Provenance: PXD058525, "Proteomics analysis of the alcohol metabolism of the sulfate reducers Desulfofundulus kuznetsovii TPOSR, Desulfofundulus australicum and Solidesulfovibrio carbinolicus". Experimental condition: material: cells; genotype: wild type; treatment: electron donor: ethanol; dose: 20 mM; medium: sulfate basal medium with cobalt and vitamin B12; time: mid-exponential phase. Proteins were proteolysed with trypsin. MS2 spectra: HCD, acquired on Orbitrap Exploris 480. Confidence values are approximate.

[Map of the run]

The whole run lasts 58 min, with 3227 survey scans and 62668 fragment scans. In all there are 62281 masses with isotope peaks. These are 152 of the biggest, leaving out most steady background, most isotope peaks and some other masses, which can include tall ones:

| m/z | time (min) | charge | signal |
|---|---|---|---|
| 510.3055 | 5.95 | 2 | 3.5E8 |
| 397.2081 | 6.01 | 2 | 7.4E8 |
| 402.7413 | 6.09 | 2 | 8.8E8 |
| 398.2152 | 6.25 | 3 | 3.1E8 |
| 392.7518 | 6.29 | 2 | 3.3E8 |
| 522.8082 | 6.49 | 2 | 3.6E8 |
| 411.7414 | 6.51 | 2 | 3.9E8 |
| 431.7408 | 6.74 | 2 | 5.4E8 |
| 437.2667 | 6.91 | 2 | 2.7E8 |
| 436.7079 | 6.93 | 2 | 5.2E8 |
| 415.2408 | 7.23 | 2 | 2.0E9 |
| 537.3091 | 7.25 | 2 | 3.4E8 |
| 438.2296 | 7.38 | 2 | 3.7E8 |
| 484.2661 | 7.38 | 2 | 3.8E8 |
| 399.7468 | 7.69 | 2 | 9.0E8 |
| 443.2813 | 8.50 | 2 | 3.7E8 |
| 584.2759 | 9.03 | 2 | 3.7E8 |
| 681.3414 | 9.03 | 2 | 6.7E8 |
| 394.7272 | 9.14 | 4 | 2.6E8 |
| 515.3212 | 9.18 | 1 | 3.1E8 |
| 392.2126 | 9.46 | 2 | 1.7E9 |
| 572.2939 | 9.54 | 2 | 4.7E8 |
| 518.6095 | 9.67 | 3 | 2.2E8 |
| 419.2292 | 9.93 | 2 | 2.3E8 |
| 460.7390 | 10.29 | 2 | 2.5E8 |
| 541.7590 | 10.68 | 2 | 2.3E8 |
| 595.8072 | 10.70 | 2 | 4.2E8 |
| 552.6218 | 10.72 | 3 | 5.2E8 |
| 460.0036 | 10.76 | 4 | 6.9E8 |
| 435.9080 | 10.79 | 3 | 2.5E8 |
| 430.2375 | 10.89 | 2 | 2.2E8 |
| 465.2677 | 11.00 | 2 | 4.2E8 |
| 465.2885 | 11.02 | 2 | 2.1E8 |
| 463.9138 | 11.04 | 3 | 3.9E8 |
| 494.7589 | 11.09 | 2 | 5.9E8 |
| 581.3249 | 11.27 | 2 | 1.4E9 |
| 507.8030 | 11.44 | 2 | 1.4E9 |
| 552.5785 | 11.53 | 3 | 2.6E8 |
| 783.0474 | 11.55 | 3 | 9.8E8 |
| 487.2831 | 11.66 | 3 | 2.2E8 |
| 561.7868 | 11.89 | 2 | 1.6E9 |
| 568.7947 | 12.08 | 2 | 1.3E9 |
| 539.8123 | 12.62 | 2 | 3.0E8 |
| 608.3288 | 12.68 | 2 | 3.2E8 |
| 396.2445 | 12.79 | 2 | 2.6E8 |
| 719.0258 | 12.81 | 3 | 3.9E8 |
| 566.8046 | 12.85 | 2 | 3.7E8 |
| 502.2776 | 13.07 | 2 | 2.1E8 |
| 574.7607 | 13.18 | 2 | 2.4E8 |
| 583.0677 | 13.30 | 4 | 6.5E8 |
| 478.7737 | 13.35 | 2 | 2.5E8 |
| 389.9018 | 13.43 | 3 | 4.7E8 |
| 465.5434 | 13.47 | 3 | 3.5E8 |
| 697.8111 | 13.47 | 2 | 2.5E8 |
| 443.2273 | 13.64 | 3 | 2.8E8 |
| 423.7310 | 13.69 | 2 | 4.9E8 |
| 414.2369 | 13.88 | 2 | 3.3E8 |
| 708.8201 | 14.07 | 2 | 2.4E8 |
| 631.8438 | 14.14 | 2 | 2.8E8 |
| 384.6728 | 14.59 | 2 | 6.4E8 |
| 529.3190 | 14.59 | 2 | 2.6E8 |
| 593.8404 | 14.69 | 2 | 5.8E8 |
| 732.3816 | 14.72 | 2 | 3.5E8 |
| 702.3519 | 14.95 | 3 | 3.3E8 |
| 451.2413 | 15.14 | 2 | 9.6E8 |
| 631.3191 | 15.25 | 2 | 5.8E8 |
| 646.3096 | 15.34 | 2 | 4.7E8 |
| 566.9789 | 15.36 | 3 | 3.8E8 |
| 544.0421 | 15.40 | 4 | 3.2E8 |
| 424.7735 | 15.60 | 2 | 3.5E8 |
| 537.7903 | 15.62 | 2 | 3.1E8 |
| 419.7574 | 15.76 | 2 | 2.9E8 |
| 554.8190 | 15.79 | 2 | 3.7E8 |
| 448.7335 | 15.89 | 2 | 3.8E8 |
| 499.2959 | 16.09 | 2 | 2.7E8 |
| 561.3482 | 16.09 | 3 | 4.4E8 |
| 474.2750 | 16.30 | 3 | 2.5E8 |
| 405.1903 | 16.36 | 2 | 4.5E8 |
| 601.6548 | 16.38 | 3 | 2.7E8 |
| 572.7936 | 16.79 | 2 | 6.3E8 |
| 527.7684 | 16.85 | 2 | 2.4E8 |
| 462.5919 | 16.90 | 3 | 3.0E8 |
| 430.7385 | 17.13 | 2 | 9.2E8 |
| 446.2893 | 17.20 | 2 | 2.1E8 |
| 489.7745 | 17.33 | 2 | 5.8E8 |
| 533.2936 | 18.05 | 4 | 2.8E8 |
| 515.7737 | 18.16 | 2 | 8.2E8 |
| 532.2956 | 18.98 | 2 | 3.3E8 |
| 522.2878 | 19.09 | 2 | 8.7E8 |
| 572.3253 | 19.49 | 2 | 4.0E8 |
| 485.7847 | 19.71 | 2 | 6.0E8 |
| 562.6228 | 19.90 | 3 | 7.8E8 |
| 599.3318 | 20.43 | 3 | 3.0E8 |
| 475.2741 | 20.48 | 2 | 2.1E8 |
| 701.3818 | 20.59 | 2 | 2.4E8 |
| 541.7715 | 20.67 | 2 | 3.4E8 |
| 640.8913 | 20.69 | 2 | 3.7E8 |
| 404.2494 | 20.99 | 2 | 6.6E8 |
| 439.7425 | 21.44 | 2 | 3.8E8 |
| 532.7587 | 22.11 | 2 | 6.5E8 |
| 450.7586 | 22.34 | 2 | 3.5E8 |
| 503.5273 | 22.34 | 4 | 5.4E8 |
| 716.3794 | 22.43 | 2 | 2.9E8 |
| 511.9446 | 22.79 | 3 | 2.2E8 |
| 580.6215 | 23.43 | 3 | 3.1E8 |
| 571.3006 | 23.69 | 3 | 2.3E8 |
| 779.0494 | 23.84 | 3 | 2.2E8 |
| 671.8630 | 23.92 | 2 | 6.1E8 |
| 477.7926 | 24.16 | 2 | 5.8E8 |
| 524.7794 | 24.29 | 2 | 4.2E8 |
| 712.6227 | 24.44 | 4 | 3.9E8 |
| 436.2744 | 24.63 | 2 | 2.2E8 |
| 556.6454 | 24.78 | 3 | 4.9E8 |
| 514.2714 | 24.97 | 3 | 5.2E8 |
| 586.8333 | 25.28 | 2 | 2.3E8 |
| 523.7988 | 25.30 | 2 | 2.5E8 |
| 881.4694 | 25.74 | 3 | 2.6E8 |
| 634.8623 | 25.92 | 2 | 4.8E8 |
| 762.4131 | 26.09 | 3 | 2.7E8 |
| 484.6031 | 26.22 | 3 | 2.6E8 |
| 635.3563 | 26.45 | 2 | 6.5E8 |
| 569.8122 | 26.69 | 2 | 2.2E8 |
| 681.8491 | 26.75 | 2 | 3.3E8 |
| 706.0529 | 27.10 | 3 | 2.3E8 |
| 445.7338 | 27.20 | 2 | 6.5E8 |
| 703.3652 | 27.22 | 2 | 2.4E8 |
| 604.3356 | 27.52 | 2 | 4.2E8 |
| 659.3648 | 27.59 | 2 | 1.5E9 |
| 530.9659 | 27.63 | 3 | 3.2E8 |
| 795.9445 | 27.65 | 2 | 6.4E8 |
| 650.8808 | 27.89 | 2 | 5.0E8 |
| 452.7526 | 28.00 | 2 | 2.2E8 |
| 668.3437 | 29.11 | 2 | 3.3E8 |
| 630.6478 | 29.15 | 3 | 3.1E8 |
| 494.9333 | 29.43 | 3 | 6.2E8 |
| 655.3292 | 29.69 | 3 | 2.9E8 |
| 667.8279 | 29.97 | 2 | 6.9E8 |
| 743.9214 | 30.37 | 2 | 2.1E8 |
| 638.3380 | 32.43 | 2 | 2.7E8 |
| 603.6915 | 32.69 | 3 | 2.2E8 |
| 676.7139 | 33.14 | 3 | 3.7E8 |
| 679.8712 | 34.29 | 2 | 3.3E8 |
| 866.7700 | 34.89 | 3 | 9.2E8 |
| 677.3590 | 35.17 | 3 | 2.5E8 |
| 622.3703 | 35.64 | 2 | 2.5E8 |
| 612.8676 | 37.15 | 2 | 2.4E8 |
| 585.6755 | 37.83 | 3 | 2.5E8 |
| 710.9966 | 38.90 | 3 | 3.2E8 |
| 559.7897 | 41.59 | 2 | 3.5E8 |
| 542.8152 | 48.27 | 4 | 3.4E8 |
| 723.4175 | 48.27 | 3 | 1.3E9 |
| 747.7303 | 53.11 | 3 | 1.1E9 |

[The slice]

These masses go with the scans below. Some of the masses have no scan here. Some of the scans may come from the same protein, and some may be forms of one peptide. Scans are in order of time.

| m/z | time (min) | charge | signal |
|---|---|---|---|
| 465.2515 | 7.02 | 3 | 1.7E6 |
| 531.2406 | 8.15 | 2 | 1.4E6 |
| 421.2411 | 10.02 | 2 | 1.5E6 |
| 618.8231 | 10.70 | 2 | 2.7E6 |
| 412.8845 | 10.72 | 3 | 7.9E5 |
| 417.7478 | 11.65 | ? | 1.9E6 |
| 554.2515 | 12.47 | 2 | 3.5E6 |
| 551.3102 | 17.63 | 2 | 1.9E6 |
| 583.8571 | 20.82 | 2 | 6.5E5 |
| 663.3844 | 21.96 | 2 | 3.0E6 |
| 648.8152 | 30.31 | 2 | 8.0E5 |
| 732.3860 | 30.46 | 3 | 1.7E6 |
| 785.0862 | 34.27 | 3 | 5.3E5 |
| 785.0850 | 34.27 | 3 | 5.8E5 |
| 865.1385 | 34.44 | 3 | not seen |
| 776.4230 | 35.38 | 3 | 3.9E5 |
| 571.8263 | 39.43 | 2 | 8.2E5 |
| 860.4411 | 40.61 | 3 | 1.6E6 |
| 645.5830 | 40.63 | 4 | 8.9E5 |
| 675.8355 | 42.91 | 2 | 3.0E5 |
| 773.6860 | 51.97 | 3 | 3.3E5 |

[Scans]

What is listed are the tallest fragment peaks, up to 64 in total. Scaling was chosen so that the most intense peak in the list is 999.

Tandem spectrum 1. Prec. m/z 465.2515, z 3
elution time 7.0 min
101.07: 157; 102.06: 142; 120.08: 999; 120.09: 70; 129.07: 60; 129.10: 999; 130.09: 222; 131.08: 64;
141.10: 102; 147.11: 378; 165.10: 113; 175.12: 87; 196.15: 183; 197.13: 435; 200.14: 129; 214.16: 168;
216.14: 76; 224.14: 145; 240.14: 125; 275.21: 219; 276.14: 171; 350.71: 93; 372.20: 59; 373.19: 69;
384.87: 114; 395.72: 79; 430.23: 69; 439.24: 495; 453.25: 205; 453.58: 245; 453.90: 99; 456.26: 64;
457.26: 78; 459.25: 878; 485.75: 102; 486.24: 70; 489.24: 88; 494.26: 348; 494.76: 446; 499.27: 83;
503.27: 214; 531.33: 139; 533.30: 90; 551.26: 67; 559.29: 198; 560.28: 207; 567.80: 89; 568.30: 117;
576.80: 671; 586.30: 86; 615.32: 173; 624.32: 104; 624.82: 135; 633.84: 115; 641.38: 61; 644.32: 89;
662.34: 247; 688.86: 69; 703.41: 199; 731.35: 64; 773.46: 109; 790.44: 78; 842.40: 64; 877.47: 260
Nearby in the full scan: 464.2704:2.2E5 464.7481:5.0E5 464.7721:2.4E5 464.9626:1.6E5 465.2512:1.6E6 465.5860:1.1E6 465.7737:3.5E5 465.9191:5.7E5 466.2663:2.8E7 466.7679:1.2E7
Peptide call: QLFQSKEEEKK [99%]
Protein: Flagellar motor protein MotB (C3Y92_18485, A0A4P6HPA4, Solidesulfovibrio carbinolicus)
Assigned peaks: y1 (147.11); y2 (275.21); y4 (533.30); y5 (662.34); y6 (790.44); y6++ (395.72); y7 (877.47); y7++ (439.24); y8++ (503.27); y9++ (576.80); y9+++ (384.87); b10++ (624.32); y1-H2O (129.10); y1-NH3 (130.09); y7-H2O++ (430.23); y8-H2O++ (494.26); y8-NH3++ (494.76); y9-H2O++ (567.80); b2-H2O (224.14); b3-NH3 (372.20); b4-H2O (499.27); b5-H2O (586.30); b9-H2O++ (551.26); b10-H2O++ (615.32); a1 (101.07); a2 (214.16); p-H2O+++ (459.25); int SK (216.14); int FQ (276.14); imm(E) (102.06); imm(F) (120.08); y9-H2O++ 13C (568.30)

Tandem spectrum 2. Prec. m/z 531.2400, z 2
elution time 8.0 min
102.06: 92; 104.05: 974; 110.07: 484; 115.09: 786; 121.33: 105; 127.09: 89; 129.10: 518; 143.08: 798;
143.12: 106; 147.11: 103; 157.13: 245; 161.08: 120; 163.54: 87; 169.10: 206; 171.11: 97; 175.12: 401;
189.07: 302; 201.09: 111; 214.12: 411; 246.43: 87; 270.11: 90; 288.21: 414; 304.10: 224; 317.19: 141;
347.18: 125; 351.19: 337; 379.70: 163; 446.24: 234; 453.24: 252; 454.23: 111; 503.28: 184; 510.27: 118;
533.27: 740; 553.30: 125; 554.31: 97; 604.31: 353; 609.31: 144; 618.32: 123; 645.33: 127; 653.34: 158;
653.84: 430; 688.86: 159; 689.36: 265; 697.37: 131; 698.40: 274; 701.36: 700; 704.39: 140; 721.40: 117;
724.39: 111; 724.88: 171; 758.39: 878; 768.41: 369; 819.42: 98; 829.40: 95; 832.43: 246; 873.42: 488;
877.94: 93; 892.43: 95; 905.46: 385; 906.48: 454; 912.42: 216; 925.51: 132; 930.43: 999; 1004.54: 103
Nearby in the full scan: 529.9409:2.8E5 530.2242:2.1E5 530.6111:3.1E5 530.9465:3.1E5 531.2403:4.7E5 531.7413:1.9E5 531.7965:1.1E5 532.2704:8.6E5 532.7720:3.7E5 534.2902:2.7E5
Peptide call: MGDGPASEAAR [99%]
Protein: DUF459 domain-containing protein (C3Y92_12285, A0A4P6HLA0, Solidesulfovibrio carbinolicus)
Assigned peaks: y1 (175.12); y4 (446.24); y5 (533.27); y6 (604.31); y7 (701.36); y7++ (351.19); y8 (758.39); y8++ (379.70); y9 (873.42); y10 (930.43); b2 (189.07); b3 (304.10); y10-H2O (912.42); a2 (161.08); int AA-CO (115.09); int AA (143.08); int PA (169.10); int EA (201.09); int DGP (270.11); imm(E) (102.06); imm(M) (104.05)

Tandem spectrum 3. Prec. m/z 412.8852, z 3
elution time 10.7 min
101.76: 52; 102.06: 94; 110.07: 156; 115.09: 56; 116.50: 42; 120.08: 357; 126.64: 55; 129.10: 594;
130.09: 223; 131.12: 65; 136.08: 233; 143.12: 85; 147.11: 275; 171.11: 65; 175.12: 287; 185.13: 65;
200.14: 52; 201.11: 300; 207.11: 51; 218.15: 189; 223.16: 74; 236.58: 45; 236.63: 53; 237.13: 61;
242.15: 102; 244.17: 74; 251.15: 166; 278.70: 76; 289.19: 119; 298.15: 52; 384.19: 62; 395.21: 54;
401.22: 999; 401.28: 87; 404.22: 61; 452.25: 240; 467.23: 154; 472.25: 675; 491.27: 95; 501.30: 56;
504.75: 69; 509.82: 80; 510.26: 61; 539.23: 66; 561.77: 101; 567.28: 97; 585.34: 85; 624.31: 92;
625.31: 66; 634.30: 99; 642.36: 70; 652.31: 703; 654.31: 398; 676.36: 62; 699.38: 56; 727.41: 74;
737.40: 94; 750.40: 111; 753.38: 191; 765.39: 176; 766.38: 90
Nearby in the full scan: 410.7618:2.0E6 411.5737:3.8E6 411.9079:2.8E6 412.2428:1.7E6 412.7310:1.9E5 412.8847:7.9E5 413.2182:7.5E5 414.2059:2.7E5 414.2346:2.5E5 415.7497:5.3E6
Peptide call: HLSEAGGLAPER [99%]
Protein: Flagellar motor protein MotB (C3Y92_18485, A0A4P6HPA4, Solidesulfovibrio carbinolicus)
Assigned peaks: y1 (175.12); y3 (401.22); y3++ (201.11); y4 (472.25); y4++ (236.63); y5 (585.34); y6 (642.36); y7 (699.38); b2 (251.15); b4 (467.23); b6++ (298.15); b7 (652.31); b8 (765.39); y3-NH3 (384.19); y8-NH3 (753.38); b7-H2O (634.30); a2 (223.16); a7 (624.31); a8 (737.40); int GL-CO (143.12); int GL (171.11); int LA (185.13); int GLA (242.15); imm(E) (102.06); imm(H) (110.07)

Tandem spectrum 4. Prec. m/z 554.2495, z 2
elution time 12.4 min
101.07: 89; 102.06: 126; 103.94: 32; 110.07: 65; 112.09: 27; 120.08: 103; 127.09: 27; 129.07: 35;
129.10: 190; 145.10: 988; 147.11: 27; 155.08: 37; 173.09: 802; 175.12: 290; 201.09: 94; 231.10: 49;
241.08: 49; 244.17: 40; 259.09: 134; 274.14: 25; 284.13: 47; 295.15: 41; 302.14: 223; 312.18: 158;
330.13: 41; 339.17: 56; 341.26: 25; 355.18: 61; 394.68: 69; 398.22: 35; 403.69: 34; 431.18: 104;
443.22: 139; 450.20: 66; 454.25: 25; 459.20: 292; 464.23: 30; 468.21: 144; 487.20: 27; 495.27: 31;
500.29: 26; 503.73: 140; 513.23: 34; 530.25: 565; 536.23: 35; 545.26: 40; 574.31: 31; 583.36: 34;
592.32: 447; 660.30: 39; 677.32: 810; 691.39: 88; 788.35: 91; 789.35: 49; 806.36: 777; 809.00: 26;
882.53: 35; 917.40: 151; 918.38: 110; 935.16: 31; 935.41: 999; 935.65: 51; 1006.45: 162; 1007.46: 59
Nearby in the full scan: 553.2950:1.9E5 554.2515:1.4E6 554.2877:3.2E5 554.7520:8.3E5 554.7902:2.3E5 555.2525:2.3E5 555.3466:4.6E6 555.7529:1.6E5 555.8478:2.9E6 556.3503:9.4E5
Peptide call: TAEEFSMHR [99%]
Protein: Rhodanese-like domain-containing protein (C3Y92_12185, A0A4P6HL80, Solidesulfovibrio carbinolicus)
Assigned peaks: y1 (175.12); y2 (312.18); y3 (443.22); y4 (530.25); y5 (677.32); y5++ (339.17); y6 (806.36); y6++ (403.69); y7 (935.41); y7++ (468.21); y8 (1006.45); y8++ (503.73); b2 (173.09); b3 (302.14); b4 (431.18); y2-NH3 (295.15); y4-NH3 (513.23); y6-H2O (788.35); y6-H2O++ (394.68); y7-H2O (917.40); y7-NH3 (918.38); y7-H2O++ (459.20); b2-H2O (155.08); b3-H2O (284.13); a2 (145.10); a3 (274.14); int AE (201.09); int EE-CO (231.10); int EE-H2O (241.08); int EE (259.09); int AEE (330.13); imm(E) (102.06); imm(H) (110.07); imm(R-NH3) (112.09); imm(F) (120.08)

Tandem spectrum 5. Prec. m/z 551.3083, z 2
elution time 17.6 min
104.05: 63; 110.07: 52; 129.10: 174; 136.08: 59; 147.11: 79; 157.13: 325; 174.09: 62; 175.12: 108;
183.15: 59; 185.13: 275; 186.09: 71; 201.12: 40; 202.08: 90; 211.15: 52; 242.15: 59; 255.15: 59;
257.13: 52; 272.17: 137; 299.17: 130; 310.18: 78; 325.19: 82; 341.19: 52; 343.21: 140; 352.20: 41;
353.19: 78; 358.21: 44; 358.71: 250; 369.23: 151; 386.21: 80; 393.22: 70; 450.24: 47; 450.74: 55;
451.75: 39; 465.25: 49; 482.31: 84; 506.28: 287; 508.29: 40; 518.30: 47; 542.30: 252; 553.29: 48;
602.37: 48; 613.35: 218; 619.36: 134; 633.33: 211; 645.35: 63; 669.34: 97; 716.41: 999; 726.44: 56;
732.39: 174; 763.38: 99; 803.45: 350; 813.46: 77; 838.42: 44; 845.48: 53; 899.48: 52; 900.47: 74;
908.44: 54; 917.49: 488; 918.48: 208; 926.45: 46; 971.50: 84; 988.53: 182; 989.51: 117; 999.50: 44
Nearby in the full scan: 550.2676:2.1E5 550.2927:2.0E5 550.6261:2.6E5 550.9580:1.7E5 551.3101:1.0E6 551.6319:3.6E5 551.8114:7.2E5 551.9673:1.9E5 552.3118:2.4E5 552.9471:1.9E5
Peptide call: LANSPIYAPR [99%]
Protein: Phosphohydrolase (C3Y92_19725, A0A4P6HR82, Solidesulfovibrio carbinolicus)
Assigned peaks: y1 (175.12); y2 (272.17); y3 (343.21); y4 (506.28); y5 (619.36); y5++ (310.18); y6 (716.41); y6++ (358.71); y7 (803.45); y8 (917.49); y9 (988.53); b2 (185.13); b3 (299.17); b4 (386.21); y2-NH3 (255.15); y7-H2O++ (393.22); y8-H2O (899.48); y8-NH3 (900.47); y8-H2O++ (450.24); y8-NH3++ (450.74); y9-NH3 (971.50); b5-H2O (465.25); a2 (157.13); a4 (358.21); p-H2O++ (542.30); int NS-CO (174.09); int PI-CO (183.15); int AN (186.09); int NS (202.08); int PI (211.15); imm(Y) (136.08)
Probable second peptide in the scan: GRNPQTNASIMLPPR [z=3] - y3 (369.23); y4 (482.31); b5 (553.29); y5 (613.35); y6 (726.44); b9 (926.45)

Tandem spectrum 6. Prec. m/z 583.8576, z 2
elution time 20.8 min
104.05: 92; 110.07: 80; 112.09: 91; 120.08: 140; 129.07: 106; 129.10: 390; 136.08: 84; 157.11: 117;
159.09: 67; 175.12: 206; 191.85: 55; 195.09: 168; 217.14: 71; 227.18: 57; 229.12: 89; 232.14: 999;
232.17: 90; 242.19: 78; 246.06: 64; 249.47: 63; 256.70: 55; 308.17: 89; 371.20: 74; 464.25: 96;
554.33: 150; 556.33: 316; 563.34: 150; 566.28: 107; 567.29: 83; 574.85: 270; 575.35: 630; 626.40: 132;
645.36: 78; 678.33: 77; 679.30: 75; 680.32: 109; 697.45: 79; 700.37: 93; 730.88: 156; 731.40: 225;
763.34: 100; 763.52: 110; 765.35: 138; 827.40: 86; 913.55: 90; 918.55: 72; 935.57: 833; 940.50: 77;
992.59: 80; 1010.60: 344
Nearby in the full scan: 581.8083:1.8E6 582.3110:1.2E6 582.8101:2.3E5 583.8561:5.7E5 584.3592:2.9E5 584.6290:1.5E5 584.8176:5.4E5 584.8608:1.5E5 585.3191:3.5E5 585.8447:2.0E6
Peptide call: RPALIVLGDGR [80%]; else none of these [20%]
Protein: Gamma-glutamylcyclotransferase family protein (C3Y92_15370, A0A4P6HPB7, Solidesulfovibrio carbinolicus), if the peptide is right
Assigned peaks: y1 (175.12); y2 (232.14); y9 (913.55); y10 (1010.60); b7 (763.52); b9 (935.57); b10 (992.59); y1-H2O (157.11); b3-NH3 (308.17); b9-NH3 (918.55); p-H2O++ (574.85); p-NH3++ (575.35); int LI (227.18); imm(R-NH3) (112.09)

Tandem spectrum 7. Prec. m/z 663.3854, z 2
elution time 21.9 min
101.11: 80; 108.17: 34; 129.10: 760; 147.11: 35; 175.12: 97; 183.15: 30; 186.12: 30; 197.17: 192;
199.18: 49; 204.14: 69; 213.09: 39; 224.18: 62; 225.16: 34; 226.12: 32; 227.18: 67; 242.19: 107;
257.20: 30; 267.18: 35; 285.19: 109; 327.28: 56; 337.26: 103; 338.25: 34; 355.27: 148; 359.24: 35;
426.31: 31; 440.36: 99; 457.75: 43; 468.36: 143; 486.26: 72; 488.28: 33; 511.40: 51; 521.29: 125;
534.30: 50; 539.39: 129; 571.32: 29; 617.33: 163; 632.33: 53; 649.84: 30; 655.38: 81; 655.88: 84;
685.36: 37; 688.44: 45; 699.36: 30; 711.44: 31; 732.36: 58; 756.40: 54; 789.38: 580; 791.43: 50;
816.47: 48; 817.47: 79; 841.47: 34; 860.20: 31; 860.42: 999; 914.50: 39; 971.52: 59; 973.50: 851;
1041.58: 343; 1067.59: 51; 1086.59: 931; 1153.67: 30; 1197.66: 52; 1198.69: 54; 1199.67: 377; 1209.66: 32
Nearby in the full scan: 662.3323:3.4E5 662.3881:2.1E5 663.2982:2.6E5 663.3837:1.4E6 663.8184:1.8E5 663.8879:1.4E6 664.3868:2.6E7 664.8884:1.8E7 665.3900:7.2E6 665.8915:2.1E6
Peptide call: KGVPQALENLTR [90%]
Protein: Flagellar motor protein MotB (C3Y92_18485, A0A4P6HPA4, Solidesulfovibrio carbinolicus)
Assigned peaks: y1 (175.12); y7 (816.47); y9 (1041.58); y9++ (521.29); y11 (1197.66); b2 (186.12); b3 (285.19); y4-NH3 (486.26); b3-H2O (267.18); a1 (101.11); a3 (257.20)

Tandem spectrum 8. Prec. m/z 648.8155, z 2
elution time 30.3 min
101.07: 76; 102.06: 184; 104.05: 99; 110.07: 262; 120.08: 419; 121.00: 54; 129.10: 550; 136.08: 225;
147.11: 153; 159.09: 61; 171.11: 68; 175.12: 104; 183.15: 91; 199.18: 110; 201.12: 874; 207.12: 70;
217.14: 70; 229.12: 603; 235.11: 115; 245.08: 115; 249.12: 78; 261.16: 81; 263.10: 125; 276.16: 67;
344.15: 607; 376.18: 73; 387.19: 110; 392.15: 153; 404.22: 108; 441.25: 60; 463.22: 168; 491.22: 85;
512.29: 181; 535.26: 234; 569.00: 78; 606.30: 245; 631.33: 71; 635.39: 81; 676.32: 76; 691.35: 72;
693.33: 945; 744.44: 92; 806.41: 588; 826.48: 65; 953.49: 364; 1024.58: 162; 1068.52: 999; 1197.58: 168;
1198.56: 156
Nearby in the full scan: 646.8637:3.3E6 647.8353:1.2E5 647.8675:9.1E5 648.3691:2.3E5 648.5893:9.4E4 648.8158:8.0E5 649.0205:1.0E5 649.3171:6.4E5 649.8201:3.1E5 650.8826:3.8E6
Peptide call: VEDFLSAMQEK [99%]
Protein: DUF459 domain-containing protein (C3Y92_12285, A0A4P6HLA0, Solidesulfovibrio carbinolicus)
Assigned peaks: y1 (147.11); y2 (276.16); y3 (404.22); y4 (535.26); y5 (606.30); y6 (693.33); y7 (806.41); y8 (953.49); y9 (1068.52); y10 (1197.58); b2 (229.12); b3 (344.15); b4 (491.22); y1-H2O (129.10); y3-NH3 (387.19); a2 (201.12); a4 (463.22); int DF-CO (235.11); int ED (245.08); int FL (261.16); int DF (263.10); int EDF (392.15); imm(Q) (101.07); imm(E) (102.06); imm(M) (104.05); imm(F) (120.08)

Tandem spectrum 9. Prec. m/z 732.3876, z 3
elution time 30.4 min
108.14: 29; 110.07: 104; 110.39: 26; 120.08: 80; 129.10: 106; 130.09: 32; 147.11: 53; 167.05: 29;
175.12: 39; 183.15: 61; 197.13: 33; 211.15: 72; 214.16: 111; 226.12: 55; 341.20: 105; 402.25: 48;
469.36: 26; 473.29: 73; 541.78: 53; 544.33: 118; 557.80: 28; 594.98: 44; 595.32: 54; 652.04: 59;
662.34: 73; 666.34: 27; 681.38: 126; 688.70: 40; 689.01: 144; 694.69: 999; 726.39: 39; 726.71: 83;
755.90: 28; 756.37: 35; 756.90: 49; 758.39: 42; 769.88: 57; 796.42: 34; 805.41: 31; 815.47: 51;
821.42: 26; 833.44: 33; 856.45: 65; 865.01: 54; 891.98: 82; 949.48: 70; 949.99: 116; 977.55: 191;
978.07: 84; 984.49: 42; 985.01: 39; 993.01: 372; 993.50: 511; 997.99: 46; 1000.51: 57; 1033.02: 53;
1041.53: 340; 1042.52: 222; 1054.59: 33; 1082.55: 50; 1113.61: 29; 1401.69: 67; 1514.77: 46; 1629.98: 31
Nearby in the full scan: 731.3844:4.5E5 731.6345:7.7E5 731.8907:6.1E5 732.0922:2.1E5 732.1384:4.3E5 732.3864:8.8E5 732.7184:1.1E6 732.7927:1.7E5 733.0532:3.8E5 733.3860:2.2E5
Peptide call: IPSDAAERLELGFDHAALGGR [90%]
Protein: Phosphohydrolase (C3Y92_19725, A0A4P6HR82, Solidesulfovibrio carbinolicus)
Assigned peaks: y1 (175.12); y4 (402.25); y5 (473.29); y6 (544.33); y7 (681.38); y7++ (341.20); y8 (796.42); y10 (1000.51); y11 (1113.61); y16++ (856.45); y17++ (891.98); y18++ (949.48); y19++ (993.01); y19+++ (662.34); y20++ (1041.53); y20+++ (694.69); b2 (211.15); b10 (1082.55); b10++ (541.78); b14 (1514.77); y19-NH3++ (984.49); y20-NH3++ (1033.02); a2 (183.15); p-H2O+++ (726.39); p-NH3+++ (726.71); imm(H) (110.07); imm(F) (120.08); y18++ 13C (949.99); y19++ 13C (993.50)

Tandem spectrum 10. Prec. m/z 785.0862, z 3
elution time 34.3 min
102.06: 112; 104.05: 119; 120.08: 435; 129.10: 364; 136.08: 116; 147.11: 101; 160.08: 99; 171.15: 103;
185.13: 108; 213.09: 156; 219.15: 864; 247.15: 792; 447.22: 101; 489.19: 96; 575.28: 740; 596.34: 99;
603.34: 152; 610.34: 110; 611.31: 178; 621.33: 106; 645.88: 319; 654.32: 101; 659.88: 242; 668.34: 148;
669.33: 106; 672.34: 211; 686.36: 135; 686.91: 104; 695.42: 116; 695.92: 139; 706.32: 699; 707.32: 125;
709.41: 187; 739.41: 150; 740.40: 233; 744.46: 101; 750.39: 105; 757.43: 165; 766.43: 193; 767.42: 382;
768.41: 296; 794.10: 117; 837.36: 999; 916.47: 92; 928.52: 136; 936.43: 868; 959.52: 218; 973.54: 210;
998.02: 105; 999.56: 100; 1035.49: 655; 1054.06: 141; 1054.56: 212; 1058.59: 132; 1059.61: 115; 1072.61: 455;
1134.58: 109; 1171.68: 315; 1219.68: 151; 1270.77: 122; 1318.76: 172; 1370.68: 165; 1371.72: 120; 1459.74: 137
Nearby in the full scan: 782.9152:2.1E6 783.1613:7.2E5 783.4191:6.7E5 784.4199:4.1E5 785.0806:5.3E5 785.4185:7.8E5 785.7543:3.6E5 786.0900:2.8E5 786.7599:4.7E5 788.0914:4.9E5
Peptide call: VFLDKYKPDLVVVMMGANDAK [99%]
Protein: DUF459 domain-containing protein (C3Y92_12285, A0A4P6HLA0, Solidesulfovibrio carbinolicus)
Assigned peaks: y1 (147.11); y4 (447.22); y6 (575.28); y7 (706.32); y8 (837.36); y9 (936.43); y10 (1035.49); y11 (1134.58); y14 (1459.74); y19++ (1054.06); b2 (247.15); b5 (603.34); b6 (766.43); b10 (1219.68); b10++ (610.34); b11 (1318.76); b11++ (659.88); b12++ (709.41); y1-H2O (129.10); b8-H2O (973.54); a2 (219.15); int PD (213.09); imm(M) (104.05); imm(F) (120.08); imm(Y) (136.08); y19++ 13C (1054.56)

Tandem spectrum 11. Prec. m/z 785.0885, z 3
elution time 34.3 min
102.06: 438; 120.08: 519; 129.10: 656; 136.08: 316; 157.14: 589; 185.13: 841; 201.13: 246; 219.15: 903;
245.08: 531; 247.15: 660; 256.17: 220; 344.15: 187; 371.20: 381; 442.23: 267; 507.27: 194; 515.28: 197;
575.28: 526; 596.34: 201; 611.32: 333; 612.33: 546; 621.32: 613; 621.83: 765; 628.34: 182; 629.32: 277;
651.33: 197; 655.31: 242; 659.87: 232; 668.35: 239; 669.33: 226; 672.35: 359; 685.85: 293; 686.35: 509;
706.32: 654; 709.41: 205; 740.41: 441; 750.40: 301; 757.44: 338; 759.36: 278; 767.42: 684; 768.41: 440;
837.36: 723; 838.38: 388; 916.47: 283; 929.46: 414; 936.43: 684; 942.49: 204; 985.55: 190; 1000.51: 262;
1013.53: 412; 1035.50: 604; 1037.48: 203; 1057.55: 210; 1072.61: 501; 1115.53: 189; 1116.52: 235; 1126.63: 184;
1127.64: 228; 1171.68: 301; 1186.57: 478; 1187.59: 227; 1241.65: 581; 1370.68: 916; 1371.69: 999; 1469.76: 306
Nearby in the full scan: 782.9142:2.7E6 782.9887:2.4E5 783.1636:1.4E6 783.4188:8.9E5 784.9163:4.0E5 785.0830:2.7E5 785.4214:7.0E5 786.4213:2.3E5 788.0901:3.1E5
The same precursor as scan 10 and at about the same time. The peaks in common include that scan's b2, b11++, b12++, y6, y7, y8, y9 and y10.
Peptide call: VFLDKYKPDLVVVMMGANDAK [90%]
Protein: DUF459 domain-containing protein (C3Y92_12285, A0A4P6HLA0, Solidesulfovibrio carbinolicus)
Assigned peaks: y6 (575.28); y7 (706.32); y8 (837.36); y9 (936.43); y10 (1035.50); b2 (247.15); b11++ (659.87); b12++ (709.41); y1-H2O (129.10); y2-NH3 (201.13); a2 (219.15); imm(F) (120.08); imm(Y) (136.08)

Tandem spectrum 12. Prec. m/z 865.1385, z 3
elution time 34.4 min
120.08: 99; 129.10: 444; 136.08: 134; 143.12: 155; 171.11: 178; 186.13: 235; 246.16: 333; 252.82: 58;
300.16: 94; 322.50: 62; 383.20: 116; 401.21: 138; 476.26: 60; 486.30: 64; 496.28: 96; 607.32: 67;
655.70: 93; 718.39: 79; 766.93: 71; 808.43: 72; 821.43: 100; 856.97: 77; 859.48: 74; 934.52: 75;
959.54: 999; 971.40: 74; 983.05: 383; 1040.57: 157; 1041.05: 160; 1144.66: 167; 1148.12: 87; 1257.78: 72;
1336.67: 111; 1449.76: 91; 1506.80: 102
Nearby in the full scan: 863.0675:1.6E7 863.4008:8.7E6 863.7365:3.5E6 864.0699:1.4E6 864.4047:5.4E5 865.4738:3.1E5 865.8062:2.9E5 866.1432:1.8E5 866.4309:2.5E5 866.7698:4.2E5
Peptide call: GLETIDPHAAVTMLGKPGVVFVDAR [90%]
Protein: Rhodanese-like domain-containing protein (C3Y92_12185, A0A4P6HL80, Solidesulfovibrio carbinolicus)
Assigned peaks: y2 (246.16); y5 (607.32); y9 (959.54); y11 (1144.66); y18++ (934.52); y19++ (983.05); y20++ (1040.57); b2 (171.11); b3 (300.16); b4 (401.21); b13 (1336.67); b14 (1449.76); b15 (1506.80); y17-H2O++ (856.97); b4-H2O (383.20); b5-H2O (496.28); a2 (143.12); p-NH3+++ (859.48); int GK (186.13); int PHAAV (476.26); imm(F) (120.08)

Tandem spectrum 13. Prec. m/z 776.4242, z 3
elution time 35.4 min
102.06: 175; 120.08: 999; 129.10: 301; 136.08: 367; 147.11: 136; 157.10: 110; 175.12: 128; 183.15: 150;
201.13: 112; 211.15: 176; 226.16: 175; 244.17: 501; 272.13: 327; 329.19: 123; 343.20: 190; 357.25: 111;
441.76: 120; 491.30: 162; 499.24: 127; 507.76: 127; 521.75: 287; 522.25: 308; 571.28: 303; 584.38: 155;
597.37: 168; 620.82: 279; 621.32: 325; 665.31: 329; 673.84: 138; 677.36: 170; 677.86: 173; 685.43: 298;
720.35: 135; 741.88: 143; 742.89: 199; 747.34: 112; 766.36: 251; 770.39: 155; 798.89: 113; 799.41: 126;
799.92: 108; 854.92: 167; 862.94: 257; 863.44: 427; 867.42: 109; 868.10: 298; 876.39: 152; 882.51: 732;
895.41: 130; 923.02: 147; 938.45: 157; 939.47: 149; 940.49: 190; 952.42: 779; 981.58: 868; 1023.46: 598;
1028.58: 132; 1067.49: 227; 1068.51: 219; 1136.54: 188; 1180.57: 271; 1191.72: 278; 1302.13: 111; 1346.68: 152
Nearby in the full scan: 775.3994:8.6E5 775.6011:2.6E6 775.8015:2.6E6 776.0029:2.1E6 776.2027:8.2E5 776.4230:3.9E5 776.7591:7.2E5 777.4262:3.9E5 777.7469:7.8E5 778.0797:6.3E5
Peptide call: RVDIIVADVPLLAGETGSQSMR [90%]
Protein: Flagellar motor protein MotB (C3Y92_18485, A0A4P6HPA4, Solidesulfovibrio carbinolicus)
Assigned peaks: y1 (175.12); y6 (665.31); y7 (766.36); y8 (895.41); y9 (952.42); y10 (1023.46); y11 (1136.54); y13 (1346.68); y13++ (673.84); b5 (597.37); b8 (882.51); b8++ (441.76); b9 (981.58); b9++ (491.30); b11 (1191.72); b2-NH3++ (120.08); a3 (343.20); imm(E) (102.06)

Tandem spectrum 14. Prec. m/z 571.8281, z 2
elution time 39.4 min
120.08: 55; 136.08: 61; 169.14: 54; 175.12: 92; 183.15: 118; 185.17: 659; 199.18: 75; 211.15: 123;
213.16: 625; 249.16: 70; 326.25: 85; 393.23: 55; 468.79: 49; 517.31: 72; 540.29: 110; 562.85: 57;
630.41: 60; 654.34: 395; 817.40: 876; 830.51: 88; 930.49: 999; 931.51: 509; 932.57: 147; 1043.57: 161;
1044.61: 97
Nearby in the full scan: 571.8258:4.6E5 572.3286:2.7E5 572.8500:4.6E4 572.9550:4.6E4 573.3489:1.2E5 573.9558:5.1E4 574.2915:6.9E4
Peptide call: VLLYNFFAR [99%]
Protein: Gamma-glutamylcyclotransferase family protein (C3Y92_15370, A0A4P6HPB7, Solidesulfovibrio carbinolicus)
Assigned peaks: y1 (175.12); y3 (393.23); y4 (540.29); y5 (654.34); y6 (817.40); y7 (930.49); y8 (1043.57); b2 (213.16); b3 (326.25); a2 (185.17); imm(F) (120.08); imm(Y) (136.08)

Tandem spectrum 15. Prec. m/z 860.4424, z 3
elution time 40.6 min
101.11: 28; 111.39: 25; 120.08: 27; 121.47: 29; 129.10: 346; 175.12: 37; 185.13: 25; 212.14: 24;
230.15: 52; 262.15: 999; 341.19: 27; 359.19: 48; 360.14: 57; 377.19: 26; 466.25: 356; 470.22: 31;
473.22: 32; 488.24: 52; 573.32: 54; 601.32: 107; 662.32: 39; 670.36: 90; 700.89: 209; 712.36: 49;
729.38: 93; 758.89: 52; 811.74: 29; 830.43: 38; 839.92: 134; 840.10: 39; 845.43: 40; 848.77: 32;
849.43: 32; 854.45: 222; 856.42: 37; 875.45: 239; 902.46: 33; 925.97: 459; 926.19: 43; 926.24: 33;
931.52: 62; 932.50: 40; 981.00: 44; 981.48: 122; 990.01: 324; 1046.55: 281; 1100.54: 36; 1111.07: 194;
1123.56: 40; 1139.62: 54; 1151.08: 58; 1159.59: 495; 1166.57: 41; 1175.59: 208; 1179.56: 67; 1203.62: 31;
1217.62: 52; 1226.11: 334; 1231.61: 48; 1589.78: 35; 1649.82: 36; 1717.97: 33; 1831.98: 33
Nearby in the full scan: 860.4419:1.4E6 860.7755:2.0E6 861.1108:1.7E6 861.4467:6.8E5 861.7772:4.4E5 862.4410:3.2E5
Peptide call: KTEELQTAYDALVADLRGEVDSR [99%]
Protein: Flagellar motor protein MotB (C3Y92_18485, A0A4P6HPA4, Solidesulfovibrio carbinolicus)
Assigned peaks: y1 (175.12); y2 (262.15); y3 (377.19); y6 (662.32); y8 (931.52); y8++ (466.25); y13++ (700.89); y15++ (839.92); y16++ (875.45); y17++ (925.97); y18++ (990.01); y19++ (1046.55); y20++ (1111.07); y21++ (1175.59); y22++ (1226.11); b2 (230.15); b3 (359.19); b4 (488.24); b5 (601.32); b6 (729.38); b7 (830.43); b10 (1179.56); b21++ (1159.59); y10-NH3 (1100.54); y18-H2O++ (981.00); y18-NH3++ (981.48); y21-H2O++ (1166.57); y22-NH3++ (1217.62); b2-H2O (212.14); b3-H2O (341.19); b4-H2O (470.22); b6-NH3 (712.36); b14-NH3++ (758.89); b21-NH3++ (1151.08); a1 (101.11); p-H2O+++ (854.45); int AL (185.13); int TEE (360.14)

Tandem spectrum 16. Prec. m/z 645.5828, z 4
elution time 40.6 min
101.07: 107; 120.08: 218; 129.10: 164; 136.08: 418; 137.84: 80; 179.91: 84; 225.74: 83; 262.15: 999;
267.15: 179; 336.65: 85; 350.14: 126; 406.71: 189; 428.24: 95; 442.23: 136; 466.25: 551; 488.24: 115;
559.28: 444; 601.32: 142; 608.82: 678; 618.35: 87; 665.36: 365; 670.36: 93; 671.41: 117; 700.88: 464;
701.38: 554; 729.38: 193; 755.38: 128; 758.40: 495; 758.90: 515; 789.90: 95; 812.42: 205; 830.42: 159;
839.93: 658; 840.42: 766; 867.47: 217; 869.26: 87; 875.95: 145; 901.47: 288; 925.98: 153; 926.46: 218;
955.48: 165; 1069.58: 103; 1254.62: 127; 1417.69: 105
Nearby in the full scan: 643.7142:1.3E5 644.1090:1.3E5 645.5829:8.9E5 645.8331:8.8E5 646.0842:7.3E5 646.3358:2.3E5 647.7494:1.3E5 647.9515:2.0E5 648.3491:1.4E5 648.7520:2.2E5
Same neutral mass as scan 15, at another charge and at about the same time. The peaks in common include scan 15's b5, b6, b7, y2, y8++, y13++, y15++ and y17++.
Peptide call: KTEELQTAYDALVADLRGEVDSR [99%]
Protein: Flagellar motor protein MotB (C3Y92_18485, A0A4P6HPA4, Solidesulfovibrio carbinolicus)
Assigned peaks: y2 (262.15); y8++ (466.25); y10++ (559.28); y11++ (608.82); y12++ (665.36); y13++ (700.88); y14++ (758.40); y15++ (839.93); y17++ (925.98); b4 (488.24); b5 (601.32); b6 (729.38); b7 (830.42); b8 (901.47); b7-H2O (812.42); b7-H2O++ (406.71); b8-H2O++ (442.23); b14-NH3++ (758.90); int AYD (350.14); imm(Q) (101.07); imm(Y) (136.08); y13++ 13C (701.38)

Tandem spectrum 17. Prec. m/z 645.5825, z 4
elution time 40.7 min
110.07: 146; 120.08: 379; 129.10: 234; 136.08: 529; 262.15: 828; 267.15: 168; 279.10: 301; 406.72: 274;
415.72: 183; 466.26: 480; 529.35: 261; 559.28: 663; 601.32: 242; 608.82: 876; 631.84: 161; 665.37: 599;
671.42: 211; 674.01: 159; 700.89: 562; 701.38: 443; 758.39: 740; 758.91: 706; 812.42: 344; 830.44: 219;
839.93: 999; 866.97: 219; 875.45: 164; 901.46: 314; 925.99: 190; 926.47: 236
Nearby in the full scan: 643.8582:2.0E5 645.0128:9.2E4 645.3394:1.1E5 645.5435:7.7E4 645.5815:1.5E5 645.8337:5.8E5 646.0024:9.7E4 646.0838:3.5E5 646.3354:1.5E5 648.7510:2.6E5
The same precursor as scan 16 and at about the same time. Shared peaks include that scan's y8++, y10++, y11++, y12++, y13++, y14++, y15++ and y17++.
Peptide call: KTEELQTAYDALVADLRGEVDSR [90%]
Protein: Flagellar motor protein MotB (C3Y92_18485, A0A4P6HPA4, Solidesulfovibrio carbinolicus)
Assigned peaks: y2 (262.15); y8++ (466.26); y10++ (559.28); y11++ (608.82); y12++ (665.37); y13++ (700.89); y14++ (758.39); y15++ (839.93); y16++ (875.45); y17++ (925.99); b5 (601.32); b7 (830.44); b7++ (415.72); b8 (901.46); b7-H2O (812.42); b7-H2O++ (406.72); int YD (279.10); imm(Y) (136.08)

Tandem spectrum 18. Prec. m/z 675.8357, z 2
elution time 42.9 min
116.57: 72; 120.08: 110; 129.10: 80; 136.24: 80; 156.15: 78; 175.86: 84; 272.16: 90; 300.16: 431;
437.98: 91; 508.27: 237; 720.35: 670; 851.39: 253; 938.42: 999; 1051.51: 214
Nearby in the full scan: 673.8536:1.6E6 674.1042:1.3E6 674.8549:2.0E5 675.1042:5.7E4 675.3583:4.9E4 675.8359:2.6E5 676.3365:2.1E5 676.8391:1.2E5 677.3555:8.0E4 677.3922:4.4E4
Peptide call: ADLLSMPDFWR [99%]
Protein: Phosphohydrolase (C3Y92_19725, A0A4P6HR82, Solidesulfovibrio carbinolicus)
Assigned peaks: y3 (508.27); y5 (720.35); y6 (851.39); y7 (938.42); y8 (1051.51); b3 (300.16); a3 (272.16); imm(F) (120.08)

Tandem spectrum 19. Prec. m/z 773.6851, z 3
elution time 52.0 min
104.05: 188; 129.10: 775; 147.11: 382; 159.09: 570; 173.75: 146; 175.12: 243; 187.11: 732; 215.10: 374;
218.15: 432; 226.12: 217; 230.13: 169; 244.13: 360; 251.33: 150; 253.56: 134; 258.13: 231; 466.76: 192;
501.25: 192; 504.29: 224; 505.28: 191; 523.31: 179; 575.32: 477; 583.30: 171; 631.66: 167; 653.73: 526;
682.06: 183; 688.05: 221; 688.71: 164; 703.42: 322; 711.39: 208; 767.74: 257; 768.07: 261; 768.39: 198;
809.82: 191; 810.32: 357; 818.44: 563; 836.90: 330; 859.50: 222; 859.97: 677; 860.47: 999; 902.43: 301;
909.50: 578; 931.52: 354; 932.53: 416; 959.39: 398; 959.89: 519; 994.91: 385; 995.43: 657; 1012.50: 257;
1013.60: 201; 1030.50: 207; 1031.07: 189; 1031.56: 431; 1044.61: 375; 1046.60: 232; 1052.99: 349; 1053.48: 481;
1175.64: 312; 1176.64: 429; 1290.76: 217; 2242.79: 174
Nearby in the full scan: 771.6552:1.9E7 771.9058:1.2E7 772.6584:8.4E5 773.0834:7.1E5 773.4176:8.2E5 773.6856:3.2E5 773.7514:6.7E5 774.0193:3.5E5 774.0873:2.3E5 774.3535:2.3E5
Peptide call: no reliable match

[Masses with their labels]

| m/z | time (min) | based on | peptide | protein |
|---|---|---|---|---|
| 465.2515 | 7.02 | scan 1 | QLFQSKEEEKK | Flagellar motor protein MotB (A0A4P6HPA4) |
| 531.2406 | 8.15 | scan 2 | MGDGPASEAAR | DUF459 domain-containing protein (A0A4P6HLA0) |
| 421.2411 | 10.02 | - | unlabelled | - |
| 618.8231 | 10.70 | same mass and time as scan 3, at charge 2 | HLSEAGGLAPER | Flagellar motor protein MotB (A0A4P6HPA4) |
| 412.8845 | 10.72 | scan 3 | HLSEAGGLAPER | Flagellar motor protein MotB (A0A4P6HPA4) |
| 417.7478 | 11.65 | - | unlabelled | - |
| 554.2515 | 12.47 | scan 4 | TAEEFSMHR | Rhodanese-like domain-containing protein (A0A4P6HL80) |
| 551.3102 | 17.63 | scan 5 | LANSPIYAPR | Phosphohydrolase (A0A4P6HR82) |
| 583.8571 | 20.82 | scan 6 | RPALIVLGDGR (uncertain) | Gamma-glutamylcyclotransferase family protein (A0A4P6HPB7), if the peptide is right |
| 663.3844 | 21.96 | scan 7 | KGVPQALENLTR | Flagellar motor protein MotB (A0A4P6HPA4) |
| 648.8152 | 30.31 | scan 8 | VEDFLSAMQEK | DUF459 domain-containing protein (A0A4P6HLA0) |
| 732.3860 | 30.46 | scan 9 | IPSDAAERLELGFDHAALGGR | Phosphohydrolase (A0A4P6HR82) |
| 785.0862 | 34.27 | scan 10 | VFLDKYKPDLVVVMMGANDAK | DUF459 domain-containing protein (A0A4P6HLA0) |
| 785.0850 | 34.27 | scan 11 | VFLDKYKPDLVVVMMGANDAK | DUF459 domain-containing protein (A0A4P6HLA0) |
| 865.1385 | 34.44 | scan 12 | GLETIDPHAAVTMLGKPGVVFVDAR | Rhodanese-like domain-containing protein (A0A4P6HL80) |
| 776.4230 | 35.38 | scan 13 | RVDIIVADVPLLAGETGSQSMR | Flagellar motor protein MotB (A0A4P6HPA4) |
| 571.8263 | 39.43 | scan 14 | VLLYNFFAR | Gamma-glutamylcyclotransferase family protein (A0A4P6HPB7) |
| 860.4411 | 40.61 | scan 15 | KTEELQTAYDALVADLRGEVDSR | Flagellar motor protein MotB (A0A4P6HPA4) |
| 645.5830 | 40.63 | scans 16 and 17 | KTEELQTAYDALVADLRGEVDSR | Flagellar motor protein MotB (A0A4P6HPA4) |
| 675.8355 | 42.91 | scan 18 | ADLLSMPDFWR | Phosphohydrolase (A0A4P6HR82) |
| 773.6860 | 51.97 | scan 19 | unlabelled | - |

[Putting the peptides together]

- Scans 1, 3, 7, 13, 15, 16 and 17: 5 peptides of Flagellar motor protein MotB (C3Y92_18485, A0A4P6HPA4, Solidesulfovibrio carbinolicus). These scans cover residues 32-54, 65-87, 171-182 and 208-229 of its 401 residues.
- Scans 2, 8, 10 and 11: 3 peptides of DUF459 domain-containing protein (C3Y92_12285, A0A4P6HLA0, Solidesulfovibrio carbinolicus). These scans cover residues 33-43, 216-236 and 262-272 of its 388 residues.
- Scans 4 and 12: 2 peptides of Rhodanese-like domain-containing protein (C3Y92_12185, A0A4P6HL80, Solidesulfovibrio carbinolicus). These scans cover residues 56-89 of its 168 residues.
- Scans 5, 9 and 18: 3 peptides of Phosphohydrolase (C3Y92_19725, A0A4P6HR82, Solidesulfovibrio carbinolicus). These scans cover residues 98-107, 144-154 and 212-232 of its 323 residues.